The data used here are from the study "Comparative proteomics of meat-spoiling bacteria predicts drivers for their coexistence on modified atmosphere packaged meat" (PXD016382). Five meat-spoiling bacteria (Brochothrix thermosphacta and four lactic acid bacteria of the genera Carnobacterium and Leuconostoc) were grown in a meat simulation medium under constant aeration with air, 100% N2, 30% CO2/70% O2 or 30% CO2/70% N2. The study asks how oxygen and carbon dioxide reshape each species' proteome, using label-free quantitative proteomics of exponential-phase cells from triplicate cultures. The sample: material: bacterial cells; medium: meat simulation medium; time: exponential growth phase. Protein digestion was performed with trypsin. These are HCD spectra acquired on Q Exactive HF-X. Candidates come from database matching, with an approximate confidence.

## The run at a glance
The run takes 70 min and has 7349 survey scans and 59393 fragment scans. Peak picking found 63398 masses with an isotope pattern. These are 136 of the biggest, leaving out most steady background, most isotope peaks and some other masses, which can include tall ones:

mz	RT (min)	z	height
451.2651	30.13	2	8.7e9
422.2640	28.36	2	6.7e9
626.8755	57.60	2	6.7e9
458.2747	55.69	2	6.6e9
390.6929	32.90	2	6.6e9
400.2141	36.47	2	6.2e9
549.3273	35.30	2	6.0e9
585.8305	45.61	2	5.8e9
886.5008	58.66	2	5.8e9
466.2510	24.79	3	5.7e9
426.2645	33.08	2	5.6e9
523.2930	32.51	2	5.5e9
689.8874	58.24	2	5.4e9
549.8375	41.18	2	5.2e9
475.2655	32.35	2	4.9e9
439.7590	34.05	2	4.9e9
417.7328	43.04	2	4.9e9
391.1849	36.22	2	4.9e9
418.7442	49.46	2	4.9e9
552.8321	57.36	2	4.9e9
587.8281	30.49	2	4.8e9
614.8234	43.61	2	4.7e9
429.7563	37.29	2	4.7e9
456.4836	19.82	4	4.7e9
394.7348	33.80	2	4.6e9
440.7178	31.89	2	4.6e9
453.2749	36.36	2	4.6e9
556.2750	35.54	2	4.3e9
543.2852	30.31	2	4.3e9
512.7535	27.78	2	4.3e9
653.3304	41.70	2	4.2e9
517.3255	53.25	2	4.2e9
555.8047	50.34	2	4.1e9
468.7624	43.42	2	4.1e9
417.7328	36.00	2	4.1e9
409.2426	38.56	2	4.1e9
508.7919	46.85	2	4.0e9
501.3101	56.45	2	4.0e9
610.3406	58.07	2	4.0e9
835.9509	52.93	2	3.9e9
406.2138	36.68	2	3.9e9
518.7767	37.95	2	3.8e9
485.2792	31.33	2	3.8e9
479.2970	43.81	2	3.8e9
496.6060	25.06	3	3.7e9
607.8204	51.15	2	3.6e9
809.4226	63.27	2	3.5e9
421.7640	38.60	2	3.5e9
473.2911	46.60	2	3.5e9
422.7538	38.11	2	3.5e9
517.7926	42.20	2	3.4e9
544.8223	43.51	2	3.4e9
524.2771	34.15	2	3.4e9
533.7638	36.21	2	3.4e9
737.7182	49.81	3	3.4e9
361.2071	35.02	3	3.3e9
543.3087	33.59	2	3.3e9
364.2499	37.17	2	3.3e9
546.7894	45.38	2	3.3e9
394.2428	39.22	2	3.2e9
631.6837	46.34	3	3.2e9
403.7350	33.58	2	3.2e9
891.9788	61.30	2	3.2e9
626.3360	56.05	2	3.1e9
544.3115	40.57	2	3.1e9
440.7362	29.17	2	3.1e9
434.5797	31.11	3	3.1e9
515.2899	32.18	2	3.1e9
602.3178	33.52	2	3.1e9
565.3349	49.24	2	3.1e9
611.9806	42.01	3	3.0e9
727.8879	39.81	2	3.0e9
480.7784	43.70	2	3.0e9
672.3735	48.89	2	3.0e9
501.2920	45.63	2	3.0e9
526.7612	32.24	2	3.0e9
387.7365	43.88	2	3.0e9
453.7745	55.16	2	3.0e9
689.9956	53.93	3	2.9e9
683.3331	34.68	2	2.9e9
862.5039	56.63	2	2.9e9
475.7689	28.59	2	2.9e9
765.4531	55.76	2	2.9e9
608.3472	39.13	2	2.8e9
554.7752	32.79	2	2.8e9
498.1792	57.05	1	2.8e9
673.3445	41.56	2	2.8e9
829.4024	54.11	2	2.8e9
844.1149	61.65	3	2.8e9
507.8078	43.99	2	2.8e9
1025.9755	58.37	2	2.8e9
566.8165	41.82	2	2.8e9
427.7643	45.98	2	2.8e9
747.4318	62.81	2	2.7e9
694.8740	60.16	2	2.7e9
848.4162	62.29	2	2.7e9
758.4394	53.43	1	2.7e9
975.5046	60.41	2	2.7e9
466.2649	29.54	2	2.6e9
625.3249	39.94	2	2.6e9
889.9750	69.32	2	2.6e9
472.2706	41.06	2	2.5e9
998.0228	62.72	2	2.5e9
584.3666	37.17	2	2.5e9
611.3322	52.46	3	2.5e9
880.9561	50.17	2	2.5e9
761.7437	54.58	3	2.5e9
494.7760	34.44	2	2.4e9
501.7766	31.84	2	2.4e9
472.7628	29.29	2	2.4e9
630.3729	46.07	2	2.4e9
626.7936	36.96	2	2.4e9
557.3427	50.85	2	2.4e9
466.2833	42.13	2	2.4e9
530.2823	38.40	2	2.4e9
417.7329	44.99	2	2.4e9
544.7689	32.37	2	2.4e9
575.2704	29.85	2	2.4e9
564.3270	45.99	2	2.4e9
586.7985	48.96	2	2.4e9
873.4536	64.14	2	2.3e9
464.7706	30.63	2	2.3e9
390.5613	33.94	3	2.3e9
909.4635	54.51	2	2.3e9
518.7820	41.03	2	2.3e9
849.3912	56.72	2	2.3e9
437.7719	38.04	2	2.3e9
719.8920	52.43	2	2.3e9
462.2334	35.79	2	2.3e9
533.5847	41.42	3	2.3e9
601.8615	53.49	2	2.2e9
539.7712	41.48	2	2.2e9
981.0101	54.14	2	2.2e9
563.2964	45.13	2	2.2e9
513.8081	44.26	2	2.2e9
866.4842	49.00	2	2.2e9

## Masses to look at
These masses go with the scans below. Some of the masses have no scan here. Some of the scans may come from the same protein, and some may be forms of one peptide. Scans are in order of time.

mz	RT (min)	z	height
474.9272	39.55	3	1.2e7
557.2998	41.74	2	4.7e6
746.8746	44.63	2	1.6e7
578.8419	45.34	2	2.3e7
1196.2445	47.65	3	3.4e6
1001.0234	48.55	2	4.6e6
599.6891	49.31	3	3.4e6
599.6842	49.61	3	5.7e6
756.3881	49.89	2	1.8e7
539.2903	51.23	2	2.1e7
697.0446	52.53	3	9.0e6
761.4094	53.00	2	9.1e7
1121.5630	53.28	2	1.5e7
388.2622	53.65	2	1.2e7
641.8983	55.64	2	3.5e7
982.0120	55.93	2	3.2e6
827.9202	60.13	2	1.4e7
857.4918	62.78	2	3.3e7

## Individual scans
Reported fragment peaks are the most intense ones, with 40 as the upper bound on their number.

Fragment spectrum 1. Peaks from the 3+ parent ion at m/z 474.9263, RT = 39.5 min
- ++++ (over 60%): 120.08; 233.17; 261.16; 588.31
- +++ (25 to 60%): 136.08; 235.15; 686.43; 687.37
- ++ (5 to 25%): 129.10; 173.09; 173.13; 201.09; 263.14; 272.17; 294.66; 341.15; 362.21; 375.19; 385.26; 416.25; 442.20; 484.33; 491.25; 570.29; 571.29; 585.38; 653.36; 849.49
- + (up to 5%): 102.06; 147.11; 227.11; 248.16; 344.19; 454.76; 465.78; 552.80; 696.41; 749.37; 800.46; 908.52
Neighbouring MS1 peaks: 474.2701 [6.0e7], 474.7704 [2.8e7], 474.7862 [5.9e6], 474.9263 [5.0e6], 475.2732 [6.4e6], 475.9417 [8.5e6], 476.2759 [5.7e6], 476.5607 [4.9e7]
Assignment: AENSLAALHNLNR
Confidence: 90%
Protein: Cation-transporting ATPase (C122C_1783, A0ABM9V9F5)
Explained peaks: 173.09 is a2, 201.09 is b2, 454.76 is y8^2+, 653.36 is y5, 908.52 is y8

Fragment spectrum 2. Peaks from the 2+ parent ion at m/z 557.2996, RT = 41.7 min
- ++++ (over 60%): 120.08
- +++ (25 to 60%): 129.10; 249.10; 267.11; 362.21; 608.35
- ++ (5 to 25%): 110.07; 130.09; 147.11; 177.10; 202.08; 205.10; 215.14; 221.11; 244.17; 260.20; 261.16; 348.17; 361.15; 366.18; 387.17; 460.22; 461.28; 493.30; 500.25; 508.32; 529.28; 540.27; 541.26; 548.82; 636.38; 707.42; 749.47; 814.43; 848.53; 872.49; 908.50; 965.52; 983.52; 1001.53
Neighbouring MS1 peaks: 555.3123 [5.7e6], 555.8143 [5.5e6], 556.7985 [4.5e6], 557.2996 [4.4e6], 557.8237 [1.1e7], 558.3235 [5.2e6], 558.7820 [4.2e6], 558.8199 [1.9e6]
Assignment: FGSNVFVTNK via the M+1 peak
Confidence: 99%
Protein: Cation-transporting ATPase (C122C_1783, A0ABM9V9F5)
Explained peaks: 120.08 is imm. F, 129.10 is y1-18, 130.09 is y1-17, 147.11 is y1, 177.10 is a2, 202.08 is int SN, 205.10 is b2, 261.16 is y2, 362.21 is y3, 461.28 is y4, 608.35 is y5, 707.42 is y6, 908.50 is y8, 965.52 is y9

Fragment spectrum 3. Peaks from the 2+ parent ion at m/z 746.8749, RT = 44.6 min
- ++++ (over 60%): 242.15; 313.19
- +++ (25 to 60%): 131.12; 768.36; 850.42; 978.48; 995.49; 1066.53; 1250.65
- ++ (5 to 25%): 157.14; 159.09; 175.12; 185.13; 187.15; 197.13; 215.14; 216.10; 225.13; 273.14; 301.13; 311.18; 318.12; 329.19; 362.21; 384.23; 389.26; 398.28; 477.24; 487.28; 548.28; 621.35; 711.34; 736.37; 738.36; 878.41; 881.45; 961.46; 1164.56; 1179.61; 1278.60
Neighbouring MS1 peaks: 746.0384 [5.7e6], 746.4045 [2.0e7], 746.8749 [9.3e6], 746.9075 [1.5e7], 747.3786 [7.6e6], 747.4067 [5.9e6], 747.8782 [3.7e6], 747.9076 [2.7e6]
Assignment: ITNWQNDTMTIR
Confidence: 99%
Protein: N-acetyl-L,L-diaminopimelate deacetylase (C122C_0366, A0ABP2B2K4)
Explained peaks: 159.09 is imm. W, 175.12 is y1, 187.15 is a2, 197.13 is b2-18, 215.14 is b2, 311.18 is b3-18, 329.19 is b3, 389.26 is y3, 621.35 is y5, 736.37 is y6, 738.36 is parent-17^2+, 850.42 is y7, 961.46 is y8-17, 978.48 is y8, 1164.56 is y9, 1278.60 is y10

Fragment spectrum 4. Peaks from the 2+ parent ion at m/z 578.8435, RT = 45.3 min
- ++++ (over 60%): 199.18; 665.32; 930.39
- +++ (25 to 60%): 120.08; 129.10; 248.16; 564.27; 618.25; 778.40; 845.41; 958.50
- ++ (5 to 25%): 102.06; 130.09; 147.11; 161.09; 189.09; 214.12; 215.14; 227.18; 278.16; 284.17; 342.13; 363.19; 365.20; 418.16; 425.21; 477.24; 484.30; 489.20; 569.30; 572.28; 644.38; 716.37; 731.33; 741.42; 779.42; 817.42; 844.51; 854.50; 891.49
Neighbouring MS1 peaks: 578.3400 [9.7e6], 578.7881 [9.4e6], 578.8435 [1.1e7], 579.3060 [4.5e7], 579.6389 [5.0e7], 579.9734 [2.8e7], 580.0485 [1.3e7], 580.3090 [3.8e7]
Assignment: STLLNHLVMK via the M+1 peak
Confidence: 85%
Also possible: other 15%
Protein: Ribosome biogenesis GTPase A (ylqF, A0A9Q3SX00)
Explained peaks: 129.10 is y1-18, 130.09 is y1-17, 147.11 is y1, 161.09 is a2, 189.09 is b2, 278.16 is y2, 284.17 is b3-18, 484.30 is y8^2+, 741.42 is y6, 854.50 is y7
Looks chimeric with: KVPEDFEIITSNDTK, 3+, precursor 579.31. Ions: 248.16 is y2, 363.19 is y3, 477.24 is y4, 564.27 is y5, 569.30 is b5, 665.32 is y6, 716.37 is b6, 778.40 is y7, 845.41 is b7, 891.49 is y8, 958.50 is b8

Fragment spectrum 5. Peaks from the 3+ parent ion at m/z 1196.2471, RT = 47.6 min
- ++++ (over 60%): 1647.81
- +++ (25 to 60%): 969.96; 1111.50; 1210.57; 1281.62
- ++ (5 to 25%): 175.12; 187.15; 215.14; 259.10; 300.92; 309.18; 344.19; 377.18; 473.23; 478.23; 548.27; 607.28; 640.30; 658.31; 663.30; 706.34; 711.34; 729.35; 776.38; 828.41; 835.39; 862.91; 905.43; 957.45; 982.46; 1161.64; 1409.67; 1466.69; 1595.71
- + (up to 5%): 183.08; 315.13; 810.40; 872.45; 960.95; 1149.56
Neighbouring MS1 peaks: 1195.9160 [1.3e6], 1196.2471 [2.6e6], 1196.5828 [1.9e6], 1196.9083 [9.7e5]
Assignment: no confident match

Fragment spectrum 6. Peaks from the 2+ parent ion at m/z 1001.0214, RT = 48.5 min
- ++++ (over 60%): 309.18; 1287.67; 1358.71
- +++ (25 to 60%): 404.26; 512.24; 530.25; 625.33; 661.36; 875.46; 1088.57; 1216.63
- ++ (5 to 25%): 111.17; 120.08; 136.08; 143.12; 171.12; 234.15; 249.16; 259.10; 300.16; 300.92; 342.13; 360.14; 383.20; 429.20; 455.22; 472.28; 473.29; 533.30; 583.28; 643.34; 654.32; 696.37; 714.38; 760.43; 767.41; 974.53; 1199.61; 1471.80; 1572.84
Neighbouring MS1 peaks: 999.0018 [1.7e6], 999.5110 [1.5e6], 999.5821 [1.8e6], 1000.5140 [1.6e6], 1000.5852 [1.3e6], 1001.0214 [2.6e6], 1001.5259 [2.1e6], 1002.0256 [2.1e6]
Assignment: GIEETIAAQNVDVQEGLSK
Confidence: 99%
Protein: Cation-transporting ATPase (C122C_1783, A0ABM9V9F5)
Explained peaks: 143.12 is a2, 171.12 is b2, 234.15 is y2, 259.10 is int EE, 300.16 is b3, 342.13 is int EET-18, 360.14 is int EET, 404.26 is y4, 429.20 is b4, 512.24 is b5-18, 530.25 is b5, 533.30 is y5, 625.33 is b6-18, 643.34 is b6, 661.36 is y6, 696.37 is b7-18, 714.38 is b7, 760.43 is y7, 767.41 is b8-18, 875.46 is y8, 974.53 is y9, 1088.57 is y10, 1199.61 is y11-17, 1216.63 is y11, 1287.67 is y12, 1358.71 is y13, 1471.80 is y14, 1572.84 is y15

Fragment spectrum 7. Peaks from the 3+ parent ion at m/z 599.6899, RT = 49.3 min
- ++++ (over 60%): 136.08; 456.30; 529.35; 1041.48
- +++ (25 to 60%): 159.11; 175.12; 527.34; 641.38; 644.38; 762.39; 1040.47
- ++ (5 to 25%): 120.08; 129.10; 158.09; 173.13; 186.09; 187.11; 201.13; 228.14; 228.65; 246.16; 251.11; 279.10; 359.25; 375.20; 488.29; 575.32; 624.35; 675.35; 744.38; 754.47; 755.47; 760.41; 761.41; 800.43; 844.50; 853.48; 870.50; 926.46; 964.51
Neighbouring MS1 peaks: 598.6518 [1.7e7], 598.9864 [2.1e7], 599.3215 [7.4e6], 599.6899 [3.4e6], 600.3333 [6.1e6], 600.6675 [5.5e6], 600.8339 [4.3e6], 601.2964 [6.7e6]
Assignment: SVDPIKGGVVSIGVINGGK via the M+1 peak
Confidence: 90%
Protein: N-acetyl-L,L-diaminopimelate deacetylase (C122C_0366, A0ABP2B2K4)
Explained peaks: 129.10 is y1-18, 159.11 is a2, 187.11 is b2, 375.20 is y4, 488.29 is y5, 644.38 is y7, 844.50 is y9

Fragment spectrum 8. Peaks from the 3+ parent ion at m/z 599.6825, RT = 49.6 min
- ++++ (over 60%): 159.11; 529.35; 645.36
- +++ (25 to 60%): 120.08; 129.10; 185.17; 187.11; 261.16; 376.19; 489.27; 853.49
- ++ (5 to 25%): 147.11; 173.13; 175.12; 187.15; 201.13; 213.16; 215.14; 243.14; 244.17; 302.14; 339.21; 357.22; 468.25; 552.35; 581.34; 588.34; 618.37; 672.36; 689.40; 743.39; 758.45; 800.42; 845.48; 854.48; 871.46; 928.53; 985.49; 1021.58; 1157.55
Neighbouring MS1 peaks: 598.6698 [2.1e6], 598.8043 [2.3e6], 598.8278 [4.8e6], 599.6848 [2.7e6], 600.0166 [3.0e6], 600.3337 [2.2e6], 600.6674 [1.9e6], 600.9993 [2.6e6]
Assignment: SVDPIKGGVVSIGVIN[+0.9840]GGK
Confidence: 99%
Protein: N-acetyl-L,L-diaminopimelate deacetylase (C122C_0366, A0ABP2B2K4)
Explained peaks: 129.10 is y1-18, 147.11 is y1, 159.11 is a2, 173.13 is int SI-28, 185.17 is int VI-28, 187.11 is b2, 201.13 is int SI, 213.16 is int VI, 261.16 is y3, 302.14 is b3, 357.22 is int VSIG, 376.19 is y4, 489.27 is y5, 552.35 is int PIKGGV, 588.34 is y6, 645.36 is y7, 758.45 is y8, 845.48 is y9, 853.49 is b9, 1021.58 is b11-18

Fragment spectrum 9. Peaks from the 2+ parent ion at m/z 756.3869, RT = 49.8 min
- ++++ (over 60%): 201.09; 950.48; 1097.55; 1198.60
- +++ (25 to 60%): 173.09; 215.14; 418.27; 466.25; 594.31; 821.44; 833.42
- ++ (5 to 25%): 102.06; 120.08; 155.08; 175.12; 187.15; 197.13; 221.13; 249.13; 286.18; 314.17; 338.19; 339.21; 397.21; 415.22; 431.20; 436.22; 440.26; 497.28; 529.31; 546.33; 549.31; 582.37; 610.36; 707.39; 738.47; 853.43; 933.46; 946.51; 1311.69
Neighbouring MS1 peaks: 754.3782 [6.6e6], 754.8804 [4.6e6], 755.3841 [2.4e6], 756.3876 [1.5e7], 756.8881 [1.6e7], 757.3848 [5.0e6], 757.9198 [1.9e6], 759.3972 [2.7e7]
Assignment: AEITFENLQQYR
Confidence: 99%
Protein: N-acetyl-L,L-diaminopimelate deacetylase (C122C_0366, A0ABP2B2K4)
Explained peaks: 102.06 is imm. E, 120.08 is imm. F, 173.09 is a2, 175.12 is y1, 187.15 is int IT-28, 197.13 is int IT-18, 201.09 is b2, 215.14 is int IT, 221.13 is int TF-28, 249.13 is int TF, 286.18 is a3, 314.17 is b3, 338.19 is y2, 397.21 is b4-18, 415.22 is b4, 466.25 is y3, 594.31 is y4, 707.39 is y5, 821.44 is y6, 933.46 is y7-17, 950.48 is y7, 1097.55 is y8, 1198.60 is y9, 1311.69 is y10

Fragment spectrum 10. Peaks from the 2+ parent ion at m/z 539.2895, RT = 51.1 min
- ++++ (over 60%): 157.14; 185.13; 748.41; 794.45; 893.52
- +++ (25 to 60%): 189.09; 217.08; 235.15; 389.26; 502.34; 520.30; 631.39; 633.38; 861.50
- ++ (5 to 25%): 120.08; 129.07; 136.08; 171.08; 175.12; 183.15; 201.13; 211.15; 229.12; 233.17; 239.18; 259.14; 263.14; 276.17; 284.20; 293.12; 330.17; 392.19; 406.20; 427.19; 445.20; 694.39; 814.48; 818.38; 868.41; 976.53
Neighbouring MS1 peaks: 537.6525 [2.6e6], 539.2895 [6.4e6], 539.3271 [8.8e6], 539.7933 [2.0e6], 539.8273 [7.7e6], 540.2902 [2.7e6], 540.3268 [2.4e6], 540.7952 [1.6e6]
Assignment: TDLDIMLTR
Confidence: 99%
Protein: N-acetyl-L,L-diaminopimelate deacetylase (C122C_0366, A0ABP2B2K4)
Explained peaks: 175.12 is y1, 189.09 is a2, 217.08 is b2, 259.14 is y2-17, 276.17 is y2, 330.17 is b3, 389.26 is y3, 427.19 is b4-18, 445.20 is b4, 520.30 is y4, 633.38 is y5, 748.41 is y6, 861.50 is y7, 976.53 is y8
Looks chimeric with: AIVYELITR, 2+, precursor 539.33. Ions: 185.13 is b2, 284.20 is b3, 502.34 is y4, 631.39 is y5, 794.45 is y6, 893.52 is y7

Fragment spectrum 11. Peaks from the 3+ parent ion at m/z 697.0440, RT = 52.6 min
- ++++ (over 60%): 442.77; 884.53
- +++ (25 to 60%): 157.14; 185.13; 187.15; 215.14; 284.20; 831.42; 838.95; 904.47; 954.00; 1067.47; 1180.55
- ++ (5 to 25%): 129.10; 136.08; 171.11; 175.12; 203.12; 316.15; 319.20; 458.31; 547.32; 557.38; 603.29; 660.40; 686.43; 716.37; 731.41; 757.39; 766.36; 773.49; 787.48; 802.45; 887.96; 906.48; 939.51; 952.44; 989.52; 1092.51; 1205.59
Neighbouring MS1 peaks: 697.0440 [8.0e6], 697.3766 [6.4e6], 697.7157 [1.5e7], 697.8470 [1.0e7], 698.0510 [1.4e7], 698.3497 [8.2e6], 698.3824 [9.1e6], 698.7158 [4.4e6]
Assignment: KNDGQTIYDGLPTEVALVR
Confidence: 90%
Protein: Cation-transporting ATPase (C122C_1783, A0ABM9V9F5)
Explained peaks: 136.08 is imm. Y, 175.12 is y1, 284.20 is int VAL, 442.77 is y8^2+, 458.31 is y4, 557.38 is y5, 686.43 is y6, 757.39 is b7, 787.48 is y7, 884.53 is y8, 1092.51 is b10, 1205.59 is b11
Looks chimeric with: TLLDWYNQEGR, 2+, precursor 697.85. Ions: 215.14 is b2, 603.29 is y5, 766.36 is y6, 952.44 is y7, 1067.47 is y8, 1180.55 is y9

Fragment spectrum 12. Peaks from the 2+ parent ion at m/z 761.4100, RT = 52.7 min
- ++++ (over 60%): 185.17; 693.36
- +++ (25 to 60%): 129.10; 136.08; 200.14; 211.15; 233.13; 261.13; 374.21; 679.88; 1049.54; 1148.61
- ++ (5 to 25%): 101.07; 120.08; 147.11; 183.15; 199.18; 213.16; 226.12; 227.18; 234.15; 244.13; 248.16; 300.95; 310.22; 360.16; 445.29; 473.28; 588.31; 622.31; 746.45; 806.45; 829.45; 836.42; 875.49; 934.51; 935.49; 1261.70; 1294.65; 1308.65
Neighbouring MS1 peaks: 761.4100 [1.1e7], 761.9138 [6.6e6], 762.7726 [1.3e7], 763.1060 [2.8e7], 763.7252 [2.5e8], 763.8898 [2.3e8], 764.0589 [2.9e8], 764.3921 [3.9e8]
Assignment: YPLVDQIPFNSTK
Confidence: 99%
Protein: Cation-transporting ATPase (C122C_1783, A0ABM9V9F5)
Explained peaks: 101.07 is imm. Q, 120.08 is imm. F, 129.10 is y1-18, 136.08 is imm. Y, 147.11 is y1, 183.15 is int PL-28, 185.17 is int LV-28, 211.15 is int PL, 213.16 is int LV, 233.13 is a2, 248.16 is y2, 261.13 is b2, 310.22 is int PLV, 374.21 is b3, 445.29 is a4, 473.28 is b4, 588.31 is b5, 679.88 is y12^2+, 693.36 is y6, 806.45 is y7, 829.45 is b7, 934.51 is y8, 1049.54 is y9, 1148.61 is y10, 1261.70 is y11

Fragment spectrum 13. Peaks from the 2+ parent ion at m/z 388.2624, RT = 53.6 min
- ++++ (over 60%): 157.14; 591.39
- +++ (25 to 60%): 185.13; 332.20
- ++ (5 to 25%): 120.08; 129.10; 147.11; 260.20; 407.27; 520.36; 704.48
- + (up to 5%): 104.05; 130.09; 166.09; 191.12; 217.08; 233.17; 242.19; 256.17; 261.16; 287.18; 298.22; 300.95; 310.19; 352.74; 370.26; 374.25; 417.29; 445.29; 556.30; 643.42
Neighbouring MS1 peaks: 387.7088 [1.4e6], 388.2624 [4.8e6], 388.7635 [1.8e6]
Assignment: ALIAFIK
Confidence: 85%
Also possible: other 15%
Explained peaks: 120.08 is imm. F, 129.10 is y1-18, 130.09 is y1-17, 147.11 is y1, 157.14 is a2, 185.13 is b2, 233.17 is int FI-28, 242.19 is y2-18, 260.20 is y2, 261.16 is int FI, 298.22 is b3, 332.20 is int IAF, 352.74 is y6^2+, 407.27 is y3, 445.29 is int LIAF, 591.39 is y5, 704.48 is y6

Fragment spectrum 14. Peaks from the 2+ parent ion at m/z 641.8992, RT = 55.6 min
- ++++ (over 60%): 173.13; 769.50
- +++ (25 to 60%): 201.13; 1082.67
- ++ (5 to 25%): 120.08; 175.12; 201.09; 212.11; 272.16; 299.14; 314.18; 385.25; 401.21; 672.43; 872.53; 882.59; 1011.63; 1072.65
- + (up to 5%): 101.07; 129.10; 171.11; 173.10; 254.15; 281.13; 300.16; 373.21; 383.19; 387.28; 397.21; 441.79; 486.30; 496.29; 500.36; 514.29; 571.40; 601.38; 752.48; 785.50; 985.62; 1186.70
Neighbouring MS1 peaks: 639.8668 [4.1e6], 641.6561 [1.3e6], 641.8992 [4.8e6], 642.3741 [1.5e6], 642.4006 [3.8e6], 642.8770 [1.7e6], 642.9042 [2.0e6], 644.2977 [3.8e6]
Assignment: TVAELPTAILVR
Confidence: 99%
Protein: N-acetyl-L,L-diaminopimelate deacetylase (C122C_0366, A0ABP2B2K4)
Explained peaks: 171.11 is int VA, 173.10 is int TA, 173.13 is a2, 175.12 is y1, 201.09 is int AE, 201.13 is b2, 254.15 is b3-18, 272.16 is b3, 300.16 is int VAE, 314.18 is int AEL, 373.21 is a4, 385.25 is y7^2+, 387.28 is y3, 401.21 is b4, 441.79 is y8^2+, 486.30 is a5, 496.29 is b5-18, 500.36 is y4, 514.29 is b5, 571.40 is y5, 752.48 is y7-17, 769.50 is y7, 882.59 is y8, 1011.63 is y9, 1082.67 is y10

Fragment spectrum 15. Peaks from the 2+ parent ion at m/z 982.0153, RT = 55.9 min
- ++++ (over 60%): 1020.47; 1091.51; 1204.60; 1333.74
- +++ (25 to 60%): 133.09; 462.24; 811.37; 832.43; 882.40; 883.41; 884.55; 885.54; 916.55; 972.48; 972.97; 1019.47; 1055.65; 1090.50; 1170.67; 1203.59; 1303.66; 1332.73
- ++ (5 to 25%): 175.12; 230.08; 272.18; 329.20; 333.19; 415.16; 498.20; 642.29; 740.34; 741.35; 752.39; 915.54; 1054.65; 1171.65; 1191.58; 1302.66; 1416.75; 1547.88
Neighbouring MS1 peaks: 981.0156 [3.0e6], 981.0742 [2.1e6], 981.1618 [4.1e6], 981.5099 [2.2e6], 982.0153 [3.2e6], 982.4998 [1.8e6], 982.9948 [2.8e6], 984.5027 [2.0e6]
Assignment: NDGQTIYDGLPTEVALVR via the M+2 peak
Confidence: 80%
Also possible: other 20%
Protein: Cation-transporting ATPase (C122C_1783, A0ABM9V9F5), if the peptide is right
Explained peaks: 175.12 is y1, 230.08 is b2, 415.16 is b4, 498.20 is b5-18, 1054.65 is y10, 1055.65 is y10 isotope, 1332.73 is y12, 1333.74 is y12 isotope

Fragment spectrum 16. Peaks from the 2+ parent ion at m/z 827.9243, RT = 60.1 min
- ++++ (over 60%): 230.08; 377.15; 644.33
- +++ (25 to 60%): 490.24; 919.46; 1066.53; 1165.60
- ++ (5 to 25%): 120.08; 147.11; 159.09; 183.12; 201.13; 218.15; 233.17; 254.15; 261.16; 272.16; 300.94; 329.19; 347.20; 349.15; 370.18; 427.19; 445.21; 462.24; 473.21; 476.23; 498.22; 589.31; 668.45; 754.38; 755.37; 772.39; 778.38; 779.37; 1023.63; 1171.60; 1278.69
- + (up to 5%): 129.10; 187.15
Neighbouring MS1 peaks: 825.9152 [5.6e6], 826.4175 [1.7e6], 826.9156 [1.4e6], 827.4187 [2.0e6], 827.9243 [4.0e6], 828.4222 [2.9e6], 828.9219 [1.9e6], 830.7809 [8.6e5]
Assignment: DNFIVFFQPAEEAK
Confidence: 99%
Protein: N-acetyl-L,L-diaminopimelate deacetylase (C122C_0366, A0ABP2B2K4)
Explained peaks: 120.08 is imm. F, 129.10 is y1-18, 147.11 is y1, 201.13 is y2-17, 218.15 is y2, 230.08 is b2, 233.17 is int FI-28, 261.16 is int FI, 329.19 is y3-18, 347.20 is y3, 349.15 is a3, 377.15 is b3, 462.24 is a4, 473.21 is b4-17, 490.24 is b4, 498.22 is int PAEEA, 589.31 is b5, 644.33 is y6, 754.38 is y7-18, 755.37 is y7-17, 772.39 is y7, 919.46 is y8, 1066.53 is y9, 1165.60 is y10, 1278.69 is y11

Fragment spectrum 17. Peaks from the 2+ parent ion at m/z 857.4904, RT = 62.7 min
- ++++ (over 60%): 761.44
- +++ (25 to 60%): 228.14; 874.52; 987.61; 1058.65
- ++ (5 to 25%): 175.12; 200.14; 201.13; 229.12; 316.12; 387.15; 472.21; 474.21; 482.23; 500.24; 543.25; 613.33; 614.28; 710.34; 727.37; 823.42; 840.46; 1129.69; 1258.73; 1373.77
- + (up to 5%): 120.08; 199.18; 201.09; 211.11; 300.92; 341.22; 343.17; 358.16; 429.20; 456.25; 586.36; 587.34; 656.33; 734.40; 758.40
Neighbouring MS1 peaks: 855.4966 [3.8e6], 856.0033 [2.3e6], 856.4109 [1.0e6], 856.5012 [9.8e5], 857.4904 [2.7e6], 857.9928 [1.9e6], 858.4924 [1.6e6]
Assignment: LNIDEAALLPGFTALR
Confidence: 99%
Protein: N-acetyl-L,L-diaminopimelate deacetylase (C122C_0366, A0ABP2B2K4)
Explained peaks: 120.08 is imm. F, 175.12 is y1, 200.14 is a2, 201.09 is int EA, 201.13 is int ID-28, 211.11 is b2-17, 228.14 is b2, 229.12 is int ID, 316.12 is int DEA, 341.22 is b3, 343.17 is int NID, 358.16 is int IDE, 387.15 is int DEAA, 429.20 is int IDEA, 456.25 is b4, 656.33 is b6, 710.34 is b7-17, 727.37 is b7, 761.44 is y7, 840.46 is b8, 874.52 is y8, 987.61 is y9, 1058.65 is y10, 1129.69 is y11, 1258.73 is y12, 1373.77 is y13

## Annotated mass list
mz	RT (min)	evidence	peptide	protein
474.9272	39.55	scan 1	AENSLAALHNLNR	Cation-transporting ATPase (A0ABM9V9F5)
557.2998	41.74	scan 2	FGSNVFVTNK via the M+1 peak	Cation-transporting ATPase (A0ABM9V9F5)
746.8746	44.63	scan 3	ITNWQNDTMTIR	N-acetyl-L,L-diaminopimelate deacetylase (A0ABP2B2K4)
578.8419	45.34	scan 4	STLLNHLVMK via the M+1 peak	ylqF
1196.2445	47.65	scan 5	unknown	-
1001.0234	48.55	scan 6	GIEETIAAQNVDVQEGLSK	Cation-transporting ATPase (A0ABM9V9F5)
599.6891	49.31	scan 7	SVDPIKGGVVSIGVINGGK via the M+1 peak	N-acetyl-L,L-diaminopimelate deacetylase (A0ABP2B2K4)
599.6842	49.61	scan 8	SVDPIKGGVVSIGVIN[+0.9840]GGK	N-acetyl-L,L-diaminopimelate deacetylase (A0ABP2B2K4)
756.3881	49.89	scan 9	AEITFENLQQYR	N-acetyl-L,L-diaminopimelate deacetylase (A0ABP2B2K4)
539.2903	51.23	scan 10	TDLDIMLTR	N-acetyl-L,L-diaminopimelate deacetylase (A0ABP2B2K4)
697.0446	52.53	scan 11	KNDGQTIYDGLPTEVALVR	Cation-transporting ATPase (A0ABM9V9F5)
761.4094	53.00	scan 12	YPLVDQIPFNSTK	Cation-transporting ATPase (A0ABM9V9F5)
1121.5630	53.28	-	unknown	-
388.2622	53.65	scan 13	ALIAFIK	-
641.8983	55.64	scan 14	TVAELPTAILVR	N-acetyl-L,L-diaminopimelate deacetylase (A0ABP2B2K4)
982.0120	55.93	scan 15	NDGQTIYDGLPTEVALVR via the M+2 peak (uncertain)	Cation-transporting ATPase (A0ABM9V9F5), if the peptide is right
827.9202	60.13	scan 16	DNFIVFFQPAEEAK	N-acetyl-L,L-diaminopimelate deacetylase (A0ABP2B2K4)
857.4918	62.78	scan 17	LNIDEAALLPGFTALR	N-acetyl-L,L-diaminopimelate deacetylase (A0ABP2B2K4)

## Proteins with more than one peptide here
- Scans 1, 2, 6, 11 and 12: 5 peptides of Cation-transporting ATPase (C122C_1783, A0ABM9V9F5). These scans cover residues 7-25, 35-44, 107-119, 386-404 and 419-431 of its 879 residues. Scan 15 may belong here too.
- Scans 3, 7, 8, 9, 10, 14, 16 and 17: 7 peptides of N-acetyl-L,L-diaminopimelate deacetylase (C122C_0366, A0ABP2B2K4). These scans cover residues 2-13, 37-60, 123-136, 223-241, 262-270 and 359-374 of its 383 residues.